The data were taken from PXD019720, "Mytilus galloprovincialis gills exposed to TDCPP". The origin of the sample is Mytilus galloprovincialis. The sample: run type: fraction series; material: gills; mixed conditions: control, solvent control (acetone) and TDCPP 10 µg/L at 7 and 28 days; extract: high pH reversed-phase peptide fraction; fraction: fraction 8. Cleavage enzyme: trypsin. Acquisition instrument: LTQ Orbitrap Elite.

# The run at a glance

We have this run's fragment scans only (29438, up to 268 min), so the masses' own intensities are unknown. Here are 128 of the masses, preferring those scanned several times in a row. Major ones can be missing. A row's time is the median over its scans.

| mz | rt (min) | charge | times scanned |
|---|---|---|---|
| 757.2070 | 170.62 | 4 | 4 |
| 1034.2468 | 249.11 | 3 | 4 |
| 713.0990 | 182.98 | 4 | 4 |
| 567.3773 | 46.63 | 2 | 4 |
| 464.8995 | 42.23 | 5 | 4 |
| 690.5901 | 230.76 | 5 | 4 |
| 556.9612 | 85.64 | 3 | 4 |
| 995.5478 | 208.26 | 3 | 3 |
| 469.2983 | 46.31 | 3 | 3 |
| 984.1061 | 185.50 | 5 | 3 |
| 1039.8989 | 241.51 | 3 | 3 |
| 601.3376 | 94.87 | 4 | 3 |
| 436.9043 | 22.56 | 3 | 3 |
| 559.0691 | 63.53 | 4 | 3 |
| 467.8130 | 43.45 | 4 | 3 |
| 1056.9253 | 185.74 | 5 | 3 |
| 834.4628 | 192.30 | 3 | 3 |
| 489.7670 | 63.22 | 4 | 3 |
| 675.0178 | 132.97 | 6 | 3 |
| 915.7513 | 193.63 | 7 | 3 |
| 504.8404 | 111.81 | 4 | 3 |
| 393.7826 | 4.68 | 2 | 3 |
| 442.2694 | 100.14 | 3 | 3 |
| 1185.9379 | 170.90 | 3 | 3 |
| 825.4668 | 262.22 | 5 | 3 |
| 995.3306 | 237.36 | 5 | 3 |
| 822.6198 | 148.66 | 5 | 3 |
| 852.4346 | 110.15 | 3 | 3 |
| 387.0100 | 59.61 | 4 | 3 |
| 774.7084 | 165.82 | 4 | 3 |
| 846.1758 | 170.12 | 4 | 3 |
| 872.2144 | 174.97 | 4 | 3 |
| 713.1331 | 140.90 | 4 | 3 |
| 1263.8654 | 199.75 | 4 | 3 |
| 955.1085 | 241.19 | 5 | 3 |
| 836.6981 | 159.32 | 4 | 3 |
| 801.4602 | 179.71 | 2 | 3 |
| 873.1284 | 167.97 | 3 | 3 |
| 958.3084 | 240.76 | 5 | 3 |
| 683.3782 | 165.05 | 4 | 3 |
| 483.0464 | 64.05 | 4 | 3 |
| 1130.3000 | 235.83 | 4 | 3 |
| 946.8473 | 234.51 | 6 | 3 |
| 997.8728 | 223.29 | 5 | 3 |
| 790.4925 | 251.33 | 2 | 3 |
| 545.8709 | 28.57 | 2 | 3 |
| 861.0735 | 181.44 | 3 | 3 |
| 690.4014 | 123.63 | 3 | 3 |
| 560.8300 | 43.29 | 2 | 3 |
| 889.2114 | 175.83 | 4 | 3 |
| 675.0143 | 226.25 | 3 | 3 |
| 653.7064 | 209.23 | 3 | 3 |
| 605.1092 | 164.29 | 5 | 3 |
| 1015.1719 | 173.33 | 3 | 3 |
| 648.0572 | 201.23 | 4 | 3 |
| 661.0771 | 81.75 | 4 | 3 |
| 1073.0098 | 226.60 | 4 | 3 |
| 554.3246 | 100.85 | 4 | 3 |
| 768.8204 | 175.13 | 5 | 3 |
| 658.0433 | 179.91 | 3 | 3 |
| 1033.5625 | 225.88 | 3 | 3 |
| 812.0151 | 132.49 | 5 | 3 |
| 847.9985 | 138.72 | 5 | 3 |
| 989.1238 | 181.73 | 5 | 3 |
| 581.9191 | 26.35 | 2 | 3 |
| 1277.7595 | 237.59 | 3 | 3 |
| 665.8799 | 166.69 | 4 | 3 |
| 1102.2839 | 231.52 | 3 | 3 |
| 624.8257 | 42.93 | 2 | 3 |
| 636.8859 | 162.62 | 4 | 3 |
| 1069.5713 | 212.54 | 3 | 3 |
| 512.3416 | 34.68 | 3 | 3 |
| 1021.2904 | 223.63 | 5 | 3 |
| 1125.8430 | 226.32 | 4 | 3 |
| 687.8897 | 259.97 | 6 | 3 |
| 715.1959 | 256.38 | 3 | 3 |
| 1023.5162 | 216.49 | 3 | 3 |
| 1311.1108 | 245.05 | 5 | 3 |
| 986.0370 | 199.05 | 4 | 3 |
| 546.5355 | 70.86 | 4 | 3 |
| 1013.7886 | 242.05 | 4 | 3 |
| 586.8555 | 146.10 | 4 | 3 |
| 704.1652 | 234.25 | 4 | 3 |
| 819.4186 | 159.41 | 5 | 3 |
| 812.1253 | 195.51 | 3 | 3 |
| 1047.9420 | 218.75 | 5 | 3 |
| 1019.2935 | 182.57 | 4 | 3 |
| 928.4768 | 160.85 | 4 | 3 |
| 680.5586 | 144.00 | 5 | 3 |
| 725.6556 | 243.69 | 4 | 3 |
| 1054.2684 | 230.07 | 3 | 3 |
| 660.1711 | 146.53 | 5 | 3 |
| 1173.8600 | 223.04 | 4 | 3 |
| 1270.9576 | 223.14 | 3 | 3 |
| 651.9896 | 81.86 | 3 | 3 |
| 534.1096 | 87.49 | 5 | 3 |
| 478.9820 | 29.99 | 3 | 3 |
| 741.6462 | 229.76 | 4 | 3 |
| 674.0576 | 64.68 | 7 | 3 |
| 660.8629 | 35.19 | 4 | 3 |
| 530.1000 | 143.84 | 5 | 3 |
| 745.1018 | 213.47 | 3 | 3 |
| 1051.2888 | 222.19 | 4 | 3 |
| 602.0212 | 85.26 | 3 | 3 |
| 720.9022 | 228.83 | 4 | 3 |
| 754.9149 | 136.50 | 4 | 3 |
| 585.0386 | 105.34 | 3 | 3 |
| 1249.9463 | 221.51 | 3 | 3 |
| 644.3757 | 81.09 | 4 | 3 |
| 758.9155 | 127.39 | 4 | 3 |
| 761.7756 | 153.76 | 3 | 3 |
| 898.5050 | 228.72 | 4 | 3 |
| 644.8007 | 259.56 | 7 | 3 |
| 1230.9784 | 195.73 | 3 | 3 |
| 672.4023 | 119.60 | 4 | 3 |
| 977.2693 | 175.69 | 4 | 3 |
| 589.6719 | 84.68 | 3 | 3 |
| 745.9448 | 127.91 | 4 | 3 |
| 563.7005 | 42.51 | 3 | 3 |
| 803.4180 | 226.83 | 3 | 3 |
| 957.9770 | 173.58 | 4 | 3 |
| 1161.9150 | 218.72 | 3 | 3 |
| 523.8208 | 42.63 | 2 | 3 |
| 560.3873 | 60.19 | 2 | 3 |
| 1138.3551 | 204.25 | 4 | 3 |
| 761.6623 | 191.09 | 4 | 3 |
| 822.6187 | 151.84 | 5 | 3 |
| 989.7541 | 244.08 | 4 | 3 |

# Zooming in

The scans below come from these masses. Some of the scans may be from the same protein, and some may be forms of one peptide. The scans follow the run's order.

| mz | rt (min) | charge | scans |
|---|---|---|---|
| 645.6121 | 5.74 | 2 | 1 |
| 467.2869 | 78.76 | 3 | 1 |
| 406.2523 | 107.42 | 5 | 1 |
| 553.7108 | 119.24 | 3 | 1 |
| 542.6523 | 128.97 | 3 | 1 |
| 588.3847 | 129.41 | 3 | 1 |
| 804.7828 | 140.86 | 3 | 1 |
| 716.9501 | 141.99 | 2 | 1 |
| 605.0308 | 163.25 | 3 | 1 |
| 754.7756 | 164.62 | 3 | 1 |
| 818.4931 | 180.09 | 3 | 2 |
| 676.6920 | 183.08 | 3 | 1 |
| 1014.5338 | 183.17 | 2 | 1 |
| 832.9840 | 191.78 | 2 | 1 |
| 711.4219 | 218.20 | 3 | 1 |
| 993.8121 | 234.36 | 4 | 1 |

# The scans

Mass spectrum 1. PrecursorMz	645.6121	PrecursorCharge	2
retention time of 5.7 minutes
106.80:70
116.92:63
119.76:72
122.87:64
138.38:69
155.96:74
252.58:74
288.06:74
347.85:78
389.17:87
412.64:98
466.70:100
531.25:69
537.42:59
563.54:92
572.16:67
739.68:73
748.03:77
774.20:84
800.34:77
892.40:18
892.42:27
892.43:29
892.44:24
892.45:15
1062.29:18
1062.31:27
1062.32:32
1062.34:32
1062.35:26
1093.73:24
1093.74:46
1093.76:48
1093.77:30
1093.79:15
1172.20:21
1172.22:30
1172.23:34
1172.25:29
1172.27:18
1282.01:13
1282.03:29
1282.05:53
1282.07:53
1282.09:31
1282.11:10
Putative IDs: none found

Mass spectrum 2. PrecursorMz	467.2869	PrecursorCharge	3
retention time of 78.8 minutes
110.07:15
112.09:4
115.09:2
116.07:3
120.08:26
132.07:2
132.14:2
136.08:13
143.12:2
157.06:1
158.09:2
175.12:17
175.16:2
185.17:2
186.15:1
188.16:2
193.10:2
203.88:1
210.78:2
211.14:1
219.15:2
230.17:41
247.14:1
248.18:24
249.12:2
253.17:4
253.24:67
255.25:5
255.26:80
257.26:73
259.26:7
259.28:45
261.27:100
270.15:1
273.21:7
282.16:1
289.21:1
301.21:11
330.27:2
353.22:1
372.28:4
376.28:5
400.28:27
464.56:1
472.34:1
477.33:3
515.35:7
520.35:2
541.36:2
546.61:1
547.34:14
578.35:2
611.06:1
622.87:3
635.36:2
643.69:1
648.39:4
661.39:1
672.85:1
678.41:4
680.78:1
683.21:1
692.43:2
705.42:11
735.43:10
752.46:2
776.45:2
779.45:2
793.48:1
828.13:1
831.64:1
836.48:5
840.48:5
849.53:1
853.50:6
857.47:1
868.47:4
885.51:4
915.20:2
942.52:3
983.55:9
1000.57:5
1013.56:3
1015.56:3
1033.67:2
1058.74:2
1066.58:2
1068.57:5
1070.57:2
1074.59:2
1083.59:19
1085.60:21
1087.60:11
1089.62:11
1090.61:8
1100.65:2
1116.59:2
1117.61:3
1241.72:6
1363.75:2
Putative IDs:
* (tmt)-AVFTGYK(tmt)R: 0.99
Annotation: 112.09 -> immonium R-NH3, 120.08 -> immonium F, 136.08 -> immonium Y, 158.09 -> y_1-NH3, 175.12 -> y_1, 230.17 -> tag ion, 273.21 -> a_1, 301.21 -> b_1, 372.28 -> a_2, 400.28 -> b_2, 515.35 -> y_2-NH3, 547.34 -> b_3, 578.35 -> internal GYK(tmt), 648.39 -> b_4, 678.41 -> y_3-NH3, 705.42 -> b_5, 735.43 -> y_4-NH3, 752.46 -> y_4, 836.48 -> y_5-NH3, 840.48 -> a_6, 853.50 -> y_5, 868.47 -> b_6, 983.55 -> y_6-NH3, 1000.57 -> y_6

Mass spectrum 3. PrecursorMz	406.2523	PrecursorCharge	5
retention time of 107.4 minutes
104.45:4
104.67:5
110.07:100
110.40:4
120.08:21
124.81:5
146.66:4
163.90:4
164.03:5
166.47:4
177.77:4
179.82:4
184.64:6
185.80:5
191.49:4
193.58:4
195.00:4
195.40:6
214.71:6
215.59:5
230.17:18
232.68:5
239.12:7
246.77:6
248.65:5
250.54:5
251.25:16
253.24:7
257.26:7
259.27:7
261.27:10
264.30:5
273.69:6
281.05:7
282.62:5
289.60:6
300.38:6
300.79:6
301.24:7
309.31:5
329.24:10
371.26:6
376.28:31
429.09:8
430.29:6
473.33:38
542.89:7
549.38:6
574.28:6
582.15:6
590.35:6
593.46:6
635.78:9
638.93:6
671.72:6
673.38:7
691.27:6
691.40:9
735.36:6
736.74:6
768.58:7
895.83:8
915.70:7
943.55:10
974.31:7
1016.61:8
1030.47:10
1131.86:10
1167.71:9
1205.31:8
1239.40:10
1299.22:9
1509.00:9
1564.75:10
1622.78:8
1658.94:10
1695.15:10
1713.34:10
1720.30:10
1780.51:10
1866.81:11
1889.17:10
Putative IDs:
* (tmt)-VFNTHLLLHHIPK(tmt): 0.75
Annotation: 110.07 -> immonium H, 120.08 -> immonium F, 230.17 -> tag ion, 301.24 -> a_1, 329.24 -> b_1, 376.28 -> y_1, 473.33 -> y_2, 590.35 -> b_3, 673.38 -> b_4-H2O, 691.40 -> b_4, 1167.71 -> b_8

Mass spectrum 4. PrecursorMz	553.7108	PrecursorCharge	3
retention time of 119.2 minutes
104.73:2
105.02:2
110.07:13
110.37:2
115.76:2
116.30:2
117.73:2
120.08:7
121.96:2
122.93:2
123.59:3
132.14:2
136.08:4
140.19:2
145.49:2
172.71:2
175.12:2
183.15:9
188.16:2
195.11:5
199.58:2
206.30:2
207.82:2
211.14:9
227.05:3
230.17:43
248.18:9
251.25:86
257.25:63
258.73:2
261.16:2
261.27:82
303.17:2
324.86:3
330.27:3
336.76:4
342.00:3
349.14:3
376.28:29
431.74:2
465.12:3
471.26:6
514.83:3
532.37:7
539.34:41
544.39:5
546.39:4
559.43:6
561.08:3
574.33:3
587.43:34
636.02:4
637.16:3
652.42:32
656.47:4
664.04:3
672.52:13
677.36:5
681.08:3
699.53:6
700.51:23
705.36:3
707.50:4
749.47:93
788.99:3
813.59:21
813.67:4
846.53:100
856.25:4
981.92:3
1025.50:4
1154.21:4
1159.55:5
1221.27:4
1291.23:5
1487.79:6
Putative IDs:
* (tmt)-K(tmt)IIPPLYK(tmt): 0.99
Annotation: 136.08 -> immonium Y, 183.15 -> internal IP-CO, 195.11 -> internal PP, 211.14 -> internal IP, 230.17 -> tag ion, 376.28 -> y_1, 471.26 -> internal PPLY, 539.34 -> y_2, 559.43 -> a_1, 587.43 -> b_1, 652.42 -> y_3, 672.52 -> a_2, 700.51 -> b_2, 749.47 -> y_4, 813.59 -> b_3, 846.53 -> y_5

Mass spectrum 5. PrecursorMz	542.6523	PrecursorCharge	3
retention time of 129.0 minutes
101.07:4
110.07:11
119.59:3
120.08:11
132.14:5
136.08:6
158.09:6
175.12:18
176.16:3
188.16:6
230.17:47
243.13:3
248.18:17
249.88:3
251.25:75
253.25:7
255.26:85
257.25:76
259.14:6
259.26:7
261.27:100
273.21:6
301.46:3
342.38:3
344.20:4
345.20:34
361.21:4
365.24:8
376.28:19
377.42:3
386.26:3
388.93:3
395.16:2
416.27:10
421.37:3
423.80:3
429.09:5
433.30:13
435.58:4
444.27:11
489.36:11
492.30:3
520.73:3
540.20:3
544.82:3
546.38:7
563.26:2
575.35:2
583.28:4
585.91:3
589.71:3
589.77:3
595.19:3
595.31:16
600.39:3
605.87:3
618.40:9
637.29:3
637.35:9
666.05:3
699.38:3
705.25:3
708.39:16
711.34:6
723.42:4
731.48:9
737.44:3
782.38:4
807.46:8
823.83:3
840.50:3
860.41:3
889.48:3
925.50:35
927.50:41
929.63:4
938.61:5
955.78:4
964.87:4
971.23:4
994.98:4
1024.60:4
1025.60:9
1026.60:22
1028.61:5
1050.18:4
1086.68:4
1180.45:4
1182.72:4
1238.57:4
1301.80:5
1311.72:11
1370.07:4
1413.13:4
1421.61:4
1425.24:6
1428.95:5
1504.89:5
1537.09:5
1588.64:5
Putative IDs:
* HTSGSLQAILELK(tmt): 0.60
Annotation: 101.07 -> immonium Q, 110.07 -> immonium H, 230.17 -> tag ion, 376.28 -> y_1, 489.36 -> y_2, 583.28 -> b_6, 600.39 -> y_3-H2O, 618.40 -> y_3, 711.34 -> b_7, 731.48 -> y_4, 782.38 -> b_8

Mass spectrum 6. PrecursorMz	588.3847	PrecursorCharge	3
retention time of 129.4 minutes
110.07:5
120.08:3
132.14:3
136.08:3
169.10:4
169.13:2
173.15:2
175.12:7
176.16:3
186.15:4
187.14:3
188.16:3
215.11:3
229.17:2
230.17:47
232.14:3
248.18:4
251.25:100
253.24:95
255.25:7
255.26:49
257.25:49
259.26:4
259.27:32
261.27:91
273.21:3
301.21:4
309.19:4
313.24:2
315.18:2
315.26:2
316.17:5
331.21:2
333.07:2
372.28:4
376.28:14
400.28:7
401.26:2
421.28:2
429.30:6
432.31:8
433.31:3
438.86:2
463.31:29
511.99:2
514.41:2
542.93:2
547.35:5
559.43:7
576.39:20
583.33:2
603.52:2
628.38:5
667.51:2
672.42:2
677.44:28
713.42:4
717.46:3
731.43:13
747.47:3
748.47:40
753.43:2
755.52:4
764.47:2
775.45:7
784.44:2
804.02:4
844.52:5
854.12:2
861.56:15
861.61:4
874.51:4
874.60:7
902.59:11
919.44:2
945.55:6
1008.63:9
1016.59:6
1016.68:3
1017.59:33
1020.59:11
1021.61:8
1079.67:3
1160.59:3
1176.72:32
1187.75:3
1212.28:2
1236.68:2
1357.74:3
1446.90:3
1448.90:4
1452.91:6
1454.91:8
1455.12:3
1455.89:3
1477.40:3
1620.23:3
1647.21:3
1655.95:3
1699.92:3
Putative IDs:
* (tmt)-K(tmt)PAFLATLSK(tmt): 0.99
Annotation: 120.08 -> immonium F, 230.17 -> tag ion, 316.17 -> internal PAF, 376.28 -> y_1, 463.31 -> y_2, 559.43 -> a_1, 576.39 -> y_3, 677.44 -> y_4, 748.47 -> y_5, 755.52 -> b_3, 861.56 -> y_6, 902.59 -> b_4, 1008.63 -> y_7, 1079.67 -> y_8, 1176.72 -> y_9, 1187.75 -> b_7

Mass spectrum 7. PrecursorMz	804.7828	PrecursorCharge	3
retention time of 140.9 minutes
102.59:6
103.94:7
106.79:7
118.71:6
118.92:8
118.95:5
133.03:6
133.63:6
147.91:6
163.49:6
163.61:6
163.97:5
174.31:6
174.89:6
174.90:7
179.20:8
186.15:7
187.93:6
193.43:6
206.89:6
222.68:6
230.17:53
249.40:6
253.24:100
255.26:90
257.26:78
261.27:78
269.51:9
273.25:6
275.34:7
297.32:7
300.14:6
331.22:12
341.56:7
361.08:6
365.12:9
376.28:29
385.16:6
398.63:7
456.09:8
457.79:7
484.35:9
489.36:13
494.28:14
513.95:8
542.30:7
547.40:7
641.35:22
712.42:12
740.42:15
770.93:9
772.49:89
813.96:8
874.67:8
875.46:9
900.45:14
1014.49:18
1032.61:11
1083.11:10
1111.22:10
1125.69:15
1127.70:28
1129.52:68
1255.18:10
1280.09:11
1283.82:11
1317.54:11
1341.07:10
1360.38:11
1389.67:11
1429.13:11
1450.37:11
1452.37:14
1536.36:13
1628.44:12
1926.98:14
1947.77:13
Putative IDs:
* (tmt)-TYFVC(cam)NDPGK(tmt)PWIK(tmt): 0.99
Annotation: 230.17 -> tag ion, 331.22 -> b_1, 376.28 -> y_1, 489.36 -> y_2, 494.28 -> b_2, 641.35 -> b_3, 712.42 -> a_4, 740.42 -> b_4, 772.49 -> y_4, 900.45 -> b_5, 1014.49 -> b_6, 1129.52 -> b_7, 1283.82 -> y_7

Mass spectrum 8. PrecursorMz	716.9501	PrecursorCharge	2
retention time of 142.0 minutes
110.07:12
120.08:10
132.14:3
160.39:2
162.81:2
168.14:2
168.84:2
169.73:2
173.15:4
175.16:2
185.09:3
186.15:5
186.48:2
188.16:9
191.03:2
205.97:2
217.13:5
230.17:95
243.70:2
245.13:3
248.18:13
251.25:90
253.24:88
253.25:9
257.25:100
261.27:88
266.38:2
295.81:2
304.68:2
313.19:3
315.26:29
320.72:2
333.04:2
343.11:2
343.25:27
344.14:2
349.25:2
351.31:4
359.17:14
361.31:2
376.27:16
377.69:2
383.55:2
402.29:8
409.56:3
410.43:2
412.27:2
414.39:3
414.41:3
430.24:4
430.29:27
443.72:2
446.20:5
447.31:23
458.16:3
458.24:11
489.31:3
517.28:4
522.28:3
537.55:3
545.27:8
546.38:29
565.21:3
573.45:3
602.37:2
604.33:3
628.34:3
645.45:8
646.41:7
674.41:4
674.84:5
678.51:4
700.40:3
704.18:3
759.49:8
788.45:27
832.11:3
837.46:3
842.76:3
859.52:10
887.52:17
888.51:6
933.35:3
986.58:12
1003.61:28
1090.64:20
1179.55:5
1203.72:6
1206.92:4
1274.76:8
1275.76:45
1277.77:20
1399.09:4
Putative IDs:
* (tmt)-ISPFNVVAK(tmt): 0.99
Annotation: 120.08 -> immonium F, 230.17 -> tag ion, 313.19 -> internal NVV, 315.26 -> a_1, 343.25 -> b_1, 359.17 -> internal PFN, 376.27 -> y_1, 402.29 -> a_2, 412.27 -> b_2-H2O, 430.29 -> b_2, 446.20 -> internal SPFN, 447.31 -> y_2, 458.24 -> internal PFNV, 546.38 -> y_3, 645.45 -> y_4, 646.41 -> a_4, 674.41 -> b_4, 759.49 -> y_5, 788.45 -> b_5, 859.52 -> a_6, 887.52 -> b_6, 986.58 -> b_7, 1003.61 -> y_7, 1090.64 -> y_8

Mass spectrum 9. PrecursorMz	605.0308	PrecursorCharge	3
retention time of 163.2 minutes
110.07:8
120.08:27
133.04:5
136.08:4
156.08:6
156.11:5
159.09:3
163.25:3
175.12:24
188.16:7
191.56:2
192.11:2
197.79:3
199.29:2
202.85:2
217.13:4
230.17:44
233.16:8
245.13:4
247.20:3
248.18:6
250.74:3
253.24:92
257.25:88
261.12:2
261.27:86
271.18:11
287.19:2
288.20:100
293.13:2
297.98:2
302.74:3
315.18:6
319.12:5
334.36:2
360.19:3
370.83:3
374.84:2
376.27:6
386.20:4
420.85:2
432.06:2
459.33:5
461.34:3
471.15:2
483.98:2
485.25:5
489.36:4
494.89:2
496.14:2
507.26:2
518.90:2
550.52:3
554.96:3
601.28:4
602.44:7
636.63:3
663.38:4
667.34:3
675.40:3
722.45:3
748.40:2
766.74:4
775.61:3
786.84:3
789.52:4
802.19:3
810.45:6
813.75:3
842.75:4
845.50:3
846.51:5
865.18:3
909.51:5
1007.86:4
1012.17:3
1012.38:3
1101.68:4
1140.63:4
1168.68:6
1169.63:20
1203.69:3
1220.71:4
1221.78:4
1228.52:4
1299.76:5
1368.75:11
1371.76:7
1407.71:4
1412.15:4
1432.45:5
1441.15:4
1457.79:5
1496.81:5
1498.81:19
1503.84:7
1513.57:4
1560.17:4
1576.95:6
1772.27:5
Putative IDs:
* (tmt)-GK(tmt)PYVFFLDIR: 0.99
Annotation: 120.08 -> immonium F, 136.08 -> immonium Y, 175.12 -> y_1, 230.17 -> tag ion, 271.18 -> y_2-NH3, 287.19 -> b_1, 288.20 -> y_2, 360.19 -> internal PYV, 386.20 -> y_3-NH3, 507.26 -> internal PYVF, 663.38 -> y_5, 810.45 -> y_6, 909.51 -> y_7, 1169.63 -> y_9

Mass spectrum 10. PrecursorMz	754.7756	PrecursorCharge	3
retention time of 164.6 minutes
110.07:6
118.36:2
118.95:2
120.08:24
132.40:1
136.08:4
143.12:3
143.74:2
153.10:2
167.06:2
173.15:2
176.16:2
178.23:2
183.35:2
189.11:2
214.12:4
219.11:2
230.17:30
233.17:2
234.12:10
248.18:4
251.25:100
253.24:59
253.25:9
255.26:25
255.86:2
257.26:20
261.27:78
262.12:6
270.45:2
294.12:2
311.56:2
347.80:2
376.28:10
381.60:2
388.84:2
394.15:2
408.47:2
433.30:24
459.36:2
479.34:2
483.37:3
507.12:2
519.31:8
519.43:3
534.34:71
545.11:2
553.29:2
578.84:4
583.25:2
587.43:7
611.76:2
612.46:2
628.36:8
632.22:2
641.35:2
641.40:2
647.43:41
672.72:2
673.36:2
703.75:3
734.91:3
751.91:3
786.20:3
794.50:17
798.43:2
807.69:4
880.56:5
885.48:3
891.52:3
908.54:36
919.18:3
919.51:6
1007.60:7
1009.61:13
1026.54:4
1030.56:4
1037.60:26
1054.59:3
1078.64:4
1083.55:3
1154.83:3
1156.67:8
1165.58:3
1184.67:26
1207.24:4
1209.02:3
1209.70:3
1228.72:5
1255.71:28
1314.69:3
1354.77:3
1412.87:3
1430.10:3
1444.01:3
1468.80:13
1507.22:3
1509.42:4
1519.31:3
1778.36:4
Putative IDs:
* (tmt)-K(tmt)GTYEFAVNFITGK(tmt): 0.99
Annotation: 120.08 -> immonium F, 136.08 -> immonium Y, 214.12 -> internal VN, 219.11 -> internal FA, 230.17 -> tag ion, 234.12 -> internal NF-CO, 262.12 -> internal NF, 376.28 -> y_1, 433.30 -> y_2, 519.31 -> b_5^2+, 534.34 -> y_3, 587.43 -> b_1, 628.36 -> b_7^2+, 647.43 -> y_4, 734.91 -> b_9^2+, 794.50 -> y_5, 891.52 -> y_6-NH3, 908.54 -> y_6, 1007.60 -> y_7, 1009.61 -> a_5, 1037.60 -> b_5, 1078.64 -> y_8, 1156.67 -> a_6, 1184.67 -> b_6, 1255.71 -> b_7, 1354.77 -> b_8, 1468.80 -> b_9

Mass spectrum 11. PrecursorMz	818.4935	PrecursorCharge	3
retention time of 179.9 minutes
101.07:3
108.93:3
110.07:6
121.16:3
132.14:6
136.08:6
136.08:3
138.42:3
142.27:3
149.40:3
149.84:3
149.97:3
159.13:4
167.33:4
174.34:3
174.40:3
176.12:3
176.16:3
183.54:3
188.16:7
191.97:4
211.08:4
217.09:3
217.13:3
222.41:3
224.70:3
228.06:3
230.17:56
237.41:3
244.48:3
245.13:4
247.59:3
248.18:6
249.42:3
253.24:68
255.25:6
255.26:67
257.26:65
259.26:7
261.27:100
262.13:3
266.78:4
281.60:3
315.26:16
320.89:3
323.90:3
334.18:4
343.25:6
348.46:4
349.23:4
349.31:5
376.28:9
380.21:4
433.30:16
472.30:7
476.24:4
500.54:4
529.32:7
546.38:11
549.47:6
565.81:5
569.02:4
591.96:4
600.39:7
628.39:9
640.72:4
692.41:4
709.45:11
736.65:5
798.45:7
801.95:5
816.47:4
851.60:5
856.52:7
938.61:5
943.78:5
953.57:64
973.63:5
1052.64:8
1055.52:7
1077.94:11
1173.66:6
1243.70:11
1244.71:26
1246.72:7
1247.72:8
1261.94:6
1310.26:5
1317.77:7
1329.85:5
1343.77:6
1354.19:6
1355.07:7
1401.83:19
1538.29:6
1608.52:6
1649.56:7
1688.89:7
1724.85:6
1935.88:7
Putative IDs:
* (tmt)-IEGVTSLK(tmt)DVPFYLGK(tmt): 0.99
Annotation: 136.08 -> immonium Y, 230.17 -> tag ion, 315.26 -> a_1, 334.18 -> internal YLG, 343.25 -> b_1, 376.28 -> y_1, 433.30 -> y_2, 472.30 -> b_2, 529.32 -> b_3, 546.38 -> y_3, 600.39 -> a_4, 628.39 -> b_4, 709.45 -> y_4, 798.45 -> b_6-H2O, 816.47 -> b_6, 856.52 -> y_5, 953.57 -> y_6, 1052.64 -> y_7, 1401.83 -> b_9

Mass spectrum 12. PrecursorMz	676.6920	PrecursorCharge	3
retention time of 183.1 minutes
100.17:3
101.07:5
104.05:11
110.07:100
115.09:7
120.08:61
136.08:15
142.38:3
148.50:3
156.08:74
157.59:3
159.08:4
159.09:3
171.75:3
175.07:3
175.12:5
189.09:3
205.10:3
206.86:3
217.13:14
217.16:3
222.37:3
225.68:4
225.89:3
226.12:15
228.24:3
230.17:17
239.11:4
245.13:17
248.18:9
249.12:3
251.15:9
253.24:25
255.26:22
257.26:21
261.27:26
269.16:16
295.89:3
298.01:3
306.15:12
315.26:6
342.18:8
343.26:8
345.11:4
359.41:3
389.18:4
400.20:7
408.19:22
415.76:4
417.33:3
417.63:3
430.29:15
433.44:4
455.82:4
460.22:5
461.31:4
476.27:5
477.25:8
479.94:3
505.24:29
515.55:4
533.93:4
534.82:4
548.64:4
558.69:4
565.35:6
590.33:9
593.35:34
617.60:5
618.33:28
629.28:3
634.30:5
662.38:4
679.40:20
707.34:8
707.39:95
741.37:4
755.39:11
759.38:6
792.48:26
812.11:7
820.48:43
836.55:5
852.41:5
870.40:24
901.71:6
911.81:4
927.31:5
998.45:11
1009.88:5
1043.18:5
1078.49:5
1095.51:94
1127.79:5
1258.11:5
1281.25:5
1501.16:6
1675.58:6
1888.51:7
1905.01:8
Putative IDs:
* (tmt)-LSYNLIPQYAC(cam)AVMR: 0.99
Annotation: 101.07 -> immonium Q, 104.05 -> immonium M, 136.08 -> immonium Y, 175.12 -> y_1, 230.17 -> tag ion, 315.26 -> a_1, 343.26 -> b_1, 389.18 -> internal PQY, 430.29 -> b_2, 460.22 -> internal PQYA, 476.27 -> y_4, 565.35 -> a_3, 593.35 -> b_3, 679.40 -> a_4, 707.34 -> y_6, 707.39 -> b_4, 792.48 -> a_5, 820.48 -> b_5, 870.40 -> y_7, 998.45 -> y_8, 1078.49 -> y_9-NH3, 1095.51 -> y_9

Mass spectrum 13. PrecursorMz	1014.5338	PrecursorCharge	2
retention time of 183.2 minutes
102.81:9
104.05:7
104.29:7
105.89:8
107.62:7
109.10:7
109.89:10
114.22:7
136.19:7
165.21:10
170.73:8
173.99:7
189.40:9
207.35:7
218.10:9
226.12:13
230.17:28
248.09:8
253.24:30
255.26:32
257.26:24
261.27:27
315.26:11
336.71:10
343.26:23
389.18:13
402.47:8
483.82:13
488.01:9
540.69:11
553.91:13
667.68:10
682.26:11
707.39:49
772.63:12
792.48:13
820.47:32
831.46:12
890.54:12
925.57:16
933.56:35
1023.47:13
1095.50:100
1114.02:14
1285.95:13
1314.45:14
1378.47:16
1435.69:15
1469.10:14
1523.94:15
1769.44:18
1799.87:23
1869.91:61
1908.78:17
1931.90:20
The same neutral mass as scan 12, in a different charge state and at about the same time. Recurring here: that scan's b_1, b_4, b_5 and y_9.
Putative IDs:
* (tmt)-LSYNLIPQYAC(cam)AVMR: 0.90
Annotation: 104.05 -> immonium M, 230.17 -> tag ion, 315.26 -> a_1, 343.26 -> b_1, 389.18 -> internal PQY, 707.39 -> b_4, 792.48 -> a_5, 820.47 -> b_5, 933.56 -> b_6, 1095.50 -> y_9, 1435.69 -> y_12

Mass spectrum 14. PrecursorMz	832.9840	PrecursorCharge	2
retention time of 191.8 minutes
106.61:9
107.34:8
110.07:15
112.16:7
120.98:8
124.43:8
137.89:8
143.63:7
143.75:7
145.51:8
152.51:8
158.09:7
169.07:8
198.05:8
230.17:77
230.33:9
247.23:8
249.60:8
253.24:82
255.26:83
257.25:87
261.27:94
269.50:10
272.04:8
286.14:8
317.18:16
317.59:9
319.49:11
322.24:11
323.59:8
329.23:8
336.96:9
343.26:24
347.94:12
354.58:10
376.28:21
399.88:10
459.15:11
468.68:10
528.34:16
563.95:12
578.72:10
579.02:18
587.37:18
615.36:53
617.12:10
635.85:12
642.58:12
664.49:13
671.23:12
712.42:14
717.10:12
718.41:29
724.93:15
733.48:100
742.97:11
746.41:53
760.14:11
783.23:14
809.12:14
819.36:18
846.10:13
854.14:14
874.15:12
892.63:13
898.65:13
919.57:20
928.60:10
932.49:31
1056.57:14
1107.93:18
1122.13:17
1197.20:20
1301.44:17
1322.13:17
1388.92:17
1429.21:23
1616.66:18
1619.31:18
Putative IDs:
* (tmt)-LANSMWPFLK(tmt): 0.99
Annotation: 230.17 -> tag ion, 343.26 -> b_1, 376.28 -> y_1, 528.34 -> b_3, 587.37 -> a_4, 615.36 -> b_4, 718.41 -> a_5, 733.48 -> y_4, 746.41 -> b_5, 919.57 -> y_5, 932.49 -> b_6

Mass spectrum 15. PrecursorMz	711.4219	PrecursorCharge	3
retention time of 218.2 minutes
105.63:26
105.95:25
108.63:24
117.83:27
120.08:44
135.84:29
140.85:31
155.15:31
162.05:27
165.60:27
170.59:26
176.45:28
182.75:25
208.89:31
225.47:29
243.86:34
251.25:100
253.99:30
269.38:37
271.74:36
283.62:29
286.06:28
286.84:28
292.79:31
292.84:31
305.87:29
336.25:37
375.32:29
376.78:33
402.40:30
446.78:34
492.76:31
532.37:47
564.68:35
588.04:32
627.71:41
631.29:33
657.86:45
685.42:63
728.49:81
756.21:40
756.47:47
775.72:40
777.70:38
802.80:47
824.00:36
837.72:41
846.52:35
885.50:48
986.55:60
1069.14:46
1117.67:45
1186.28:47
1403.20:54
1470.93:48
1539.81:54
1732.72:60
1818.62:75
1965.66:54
Putative IDs:
* (tmt)-WLGVAETLSAFPVGVK(tmt): 0.90
Annotation: 120.08 -> immonium F, 532.37 -> y_3, 685.42 -> b_4, 728.49 -> y_5, 756.47 -> b_5, 885.50 -> b_6, 986.55 -> b_7

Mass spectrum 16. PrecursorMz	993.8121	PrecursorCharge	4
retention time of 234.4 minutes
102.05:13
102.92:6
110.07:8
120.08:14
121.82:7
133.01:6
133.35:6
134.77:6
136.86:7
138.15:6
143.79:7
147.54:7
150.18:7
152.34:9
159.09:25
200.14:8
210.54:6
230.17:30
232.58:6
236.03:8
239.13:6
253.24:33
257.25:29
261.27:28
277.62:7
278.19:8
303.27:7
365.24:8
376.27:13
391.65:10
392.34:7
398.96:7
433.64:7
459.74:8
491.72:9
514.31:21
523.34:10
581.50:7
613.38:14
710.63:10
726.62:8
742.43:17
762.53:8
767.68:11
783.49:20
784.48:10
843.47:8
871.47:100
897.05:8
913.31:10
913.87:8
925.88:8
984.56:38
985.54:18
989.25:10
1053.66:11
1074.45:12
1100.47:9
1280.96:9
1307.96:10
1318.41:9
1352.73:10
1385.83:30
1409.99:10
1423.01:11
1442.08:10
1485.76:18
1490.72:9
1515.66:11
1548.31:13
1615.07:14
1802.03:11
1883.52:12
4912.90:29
Putative IDs:
* (tmt)-GVQVEEIWSLDPDSFANLK(tmt)PVHGLVFLFK(tmt): 0.90
Annotation: 102.05 -> immonium E, 110.07 -> immonium H, 120.08 -> immonium F, 159.09 -> immonium W, 230.17 -> tag ion, 376.27 -> y_1, 514.31 -> b_3, 523.34 -> y_2, 613.38 -> b_4, 742.43 -> b_5, 783.49 -> y_4, 843.47 -> a_6, 871.47 -> b_6, 984.56 -> b_7, 1352.73 -> b_10-H2O, 1385.83 -> y_10, 1485.76 -> b_11

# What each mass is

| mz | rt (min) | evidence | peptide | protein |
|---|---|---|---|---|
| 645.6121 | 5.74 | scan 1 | unlabelled | - |
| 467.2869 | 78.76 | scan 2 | (tmt)-AVFTGYK(tmt)R | Large ribosomal subunit protein eL33 (A0A8B6D618) |
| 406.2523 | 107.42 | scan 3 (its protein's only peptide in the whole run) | (tmt)-VFNTHLLLHHIPK(tmt) (uncertain) | Sulfotransferase domain-containing protein (A0A8B6HGU1), if the peptide is right (rests on one peptide) |
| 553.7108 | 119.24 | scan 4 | (tmt)-K(tmt)IIPPLYK(tmt) | Formimidoyltransferase-cyclodeaminase (A0A8B6BG81) |
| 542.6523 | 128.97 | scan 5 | HTSGSLQAILELK(tmt) (uncertain) | MgC1q11, if the peptide is right |
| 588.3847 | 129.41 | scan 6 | (tmt)-K(tmt)PAFLATLSK(tmt) | MgC1q11 |
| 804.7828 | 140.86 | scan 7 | (tmt)-TYFVC(cam)NDPGK(tmt)PWIK(tmt) | Radial spoke head protein 4A (A0A8B6FT60) |
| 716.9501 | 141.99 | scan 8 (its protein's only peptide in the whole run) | (tmt)-ISPFNVVAK(tmt) | Gasdermin pore forming domain-containing protein (A0A8B6CLD1) (rests on one peptide) |
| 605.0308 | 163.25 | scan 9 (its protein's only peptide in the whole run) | (tmt)-GK(tmt)PYVFFLDIR | Solute carrier family 44 (Choline transporter-like protein), member 1 (A0A8B6HK85) (rests on one peptide) |
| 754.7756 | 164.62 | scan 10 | (tmt)-K(tmt)GTYEFAVNFITGK(tmt) | MgC1q11 |
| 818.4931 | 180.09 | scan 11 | (tmt)-IEGVTSLK(tmt)DVPFYLGK(tmt) | Large ribosomal subunit protein eL33 (A0A8B6D618) |
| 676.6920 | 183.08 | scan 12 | (tmt)-LSYNLIPQYAC(cam)AVMR | Radial spoke head protein 4A (A0A8B6FT60) |
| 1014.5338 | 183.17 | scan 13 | (tmt)-LSYNLIPQYAC(cam)AVMR | Radial spoke head protein 4A (A0A8B6FT60) |
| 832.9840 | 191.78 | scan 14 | (tmt)-LANSMWPFLK(tmt) | Formimidoyltransferase-cyclodeaminase (A0A8B6BG81) |
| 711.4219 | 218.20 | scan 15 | (tmt)-WLGVAETLSAFPVGVK(tmt) | Heterogeneous nuclear ribonucleoprotein U-like protein 1 (A0A8B6CXJ9) |
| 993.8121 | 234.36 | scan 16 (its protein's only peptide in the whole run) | (tmt)-GVQVEEIWSLDPDSFANLK(tmt)PVHGLVFLFK(tmt) | Ubiquitin carboxyl-terminal hydrolase (A0A8B6C5W8) (rests on one peptide) |

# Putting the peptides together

- Scans 2 and 11: 2 peptides of Large ribosomal subunit protein eL33 (MGAL_10B075712, A0A8B6D618). These scans cover residues 19-26 and 40-55 of its 121 residues.
- Scans 4 and 14: 2 peptides of Formimidoyltransferase-cyclodeaminase (MGAL_10B006279, A0A8B6BG81). These scans cover residues 432-439 and 496-505 of its 580 residues.
- Scans 6 and 10: 2 peptides of Putative C1q domain containing protein MgC1q11 (MgC1q11, F0V448). These scans cover residues 55-64 and 99-112 of its 179 residues. Scan 5 may belong here too.
- Scans 7, 12 and 13: 2 peptides of Radial spoke head protein 4A (MGAL_10B056313, A0A8B6FT60). These scans cover residues 244-257 and 426-440 of its 528 residues.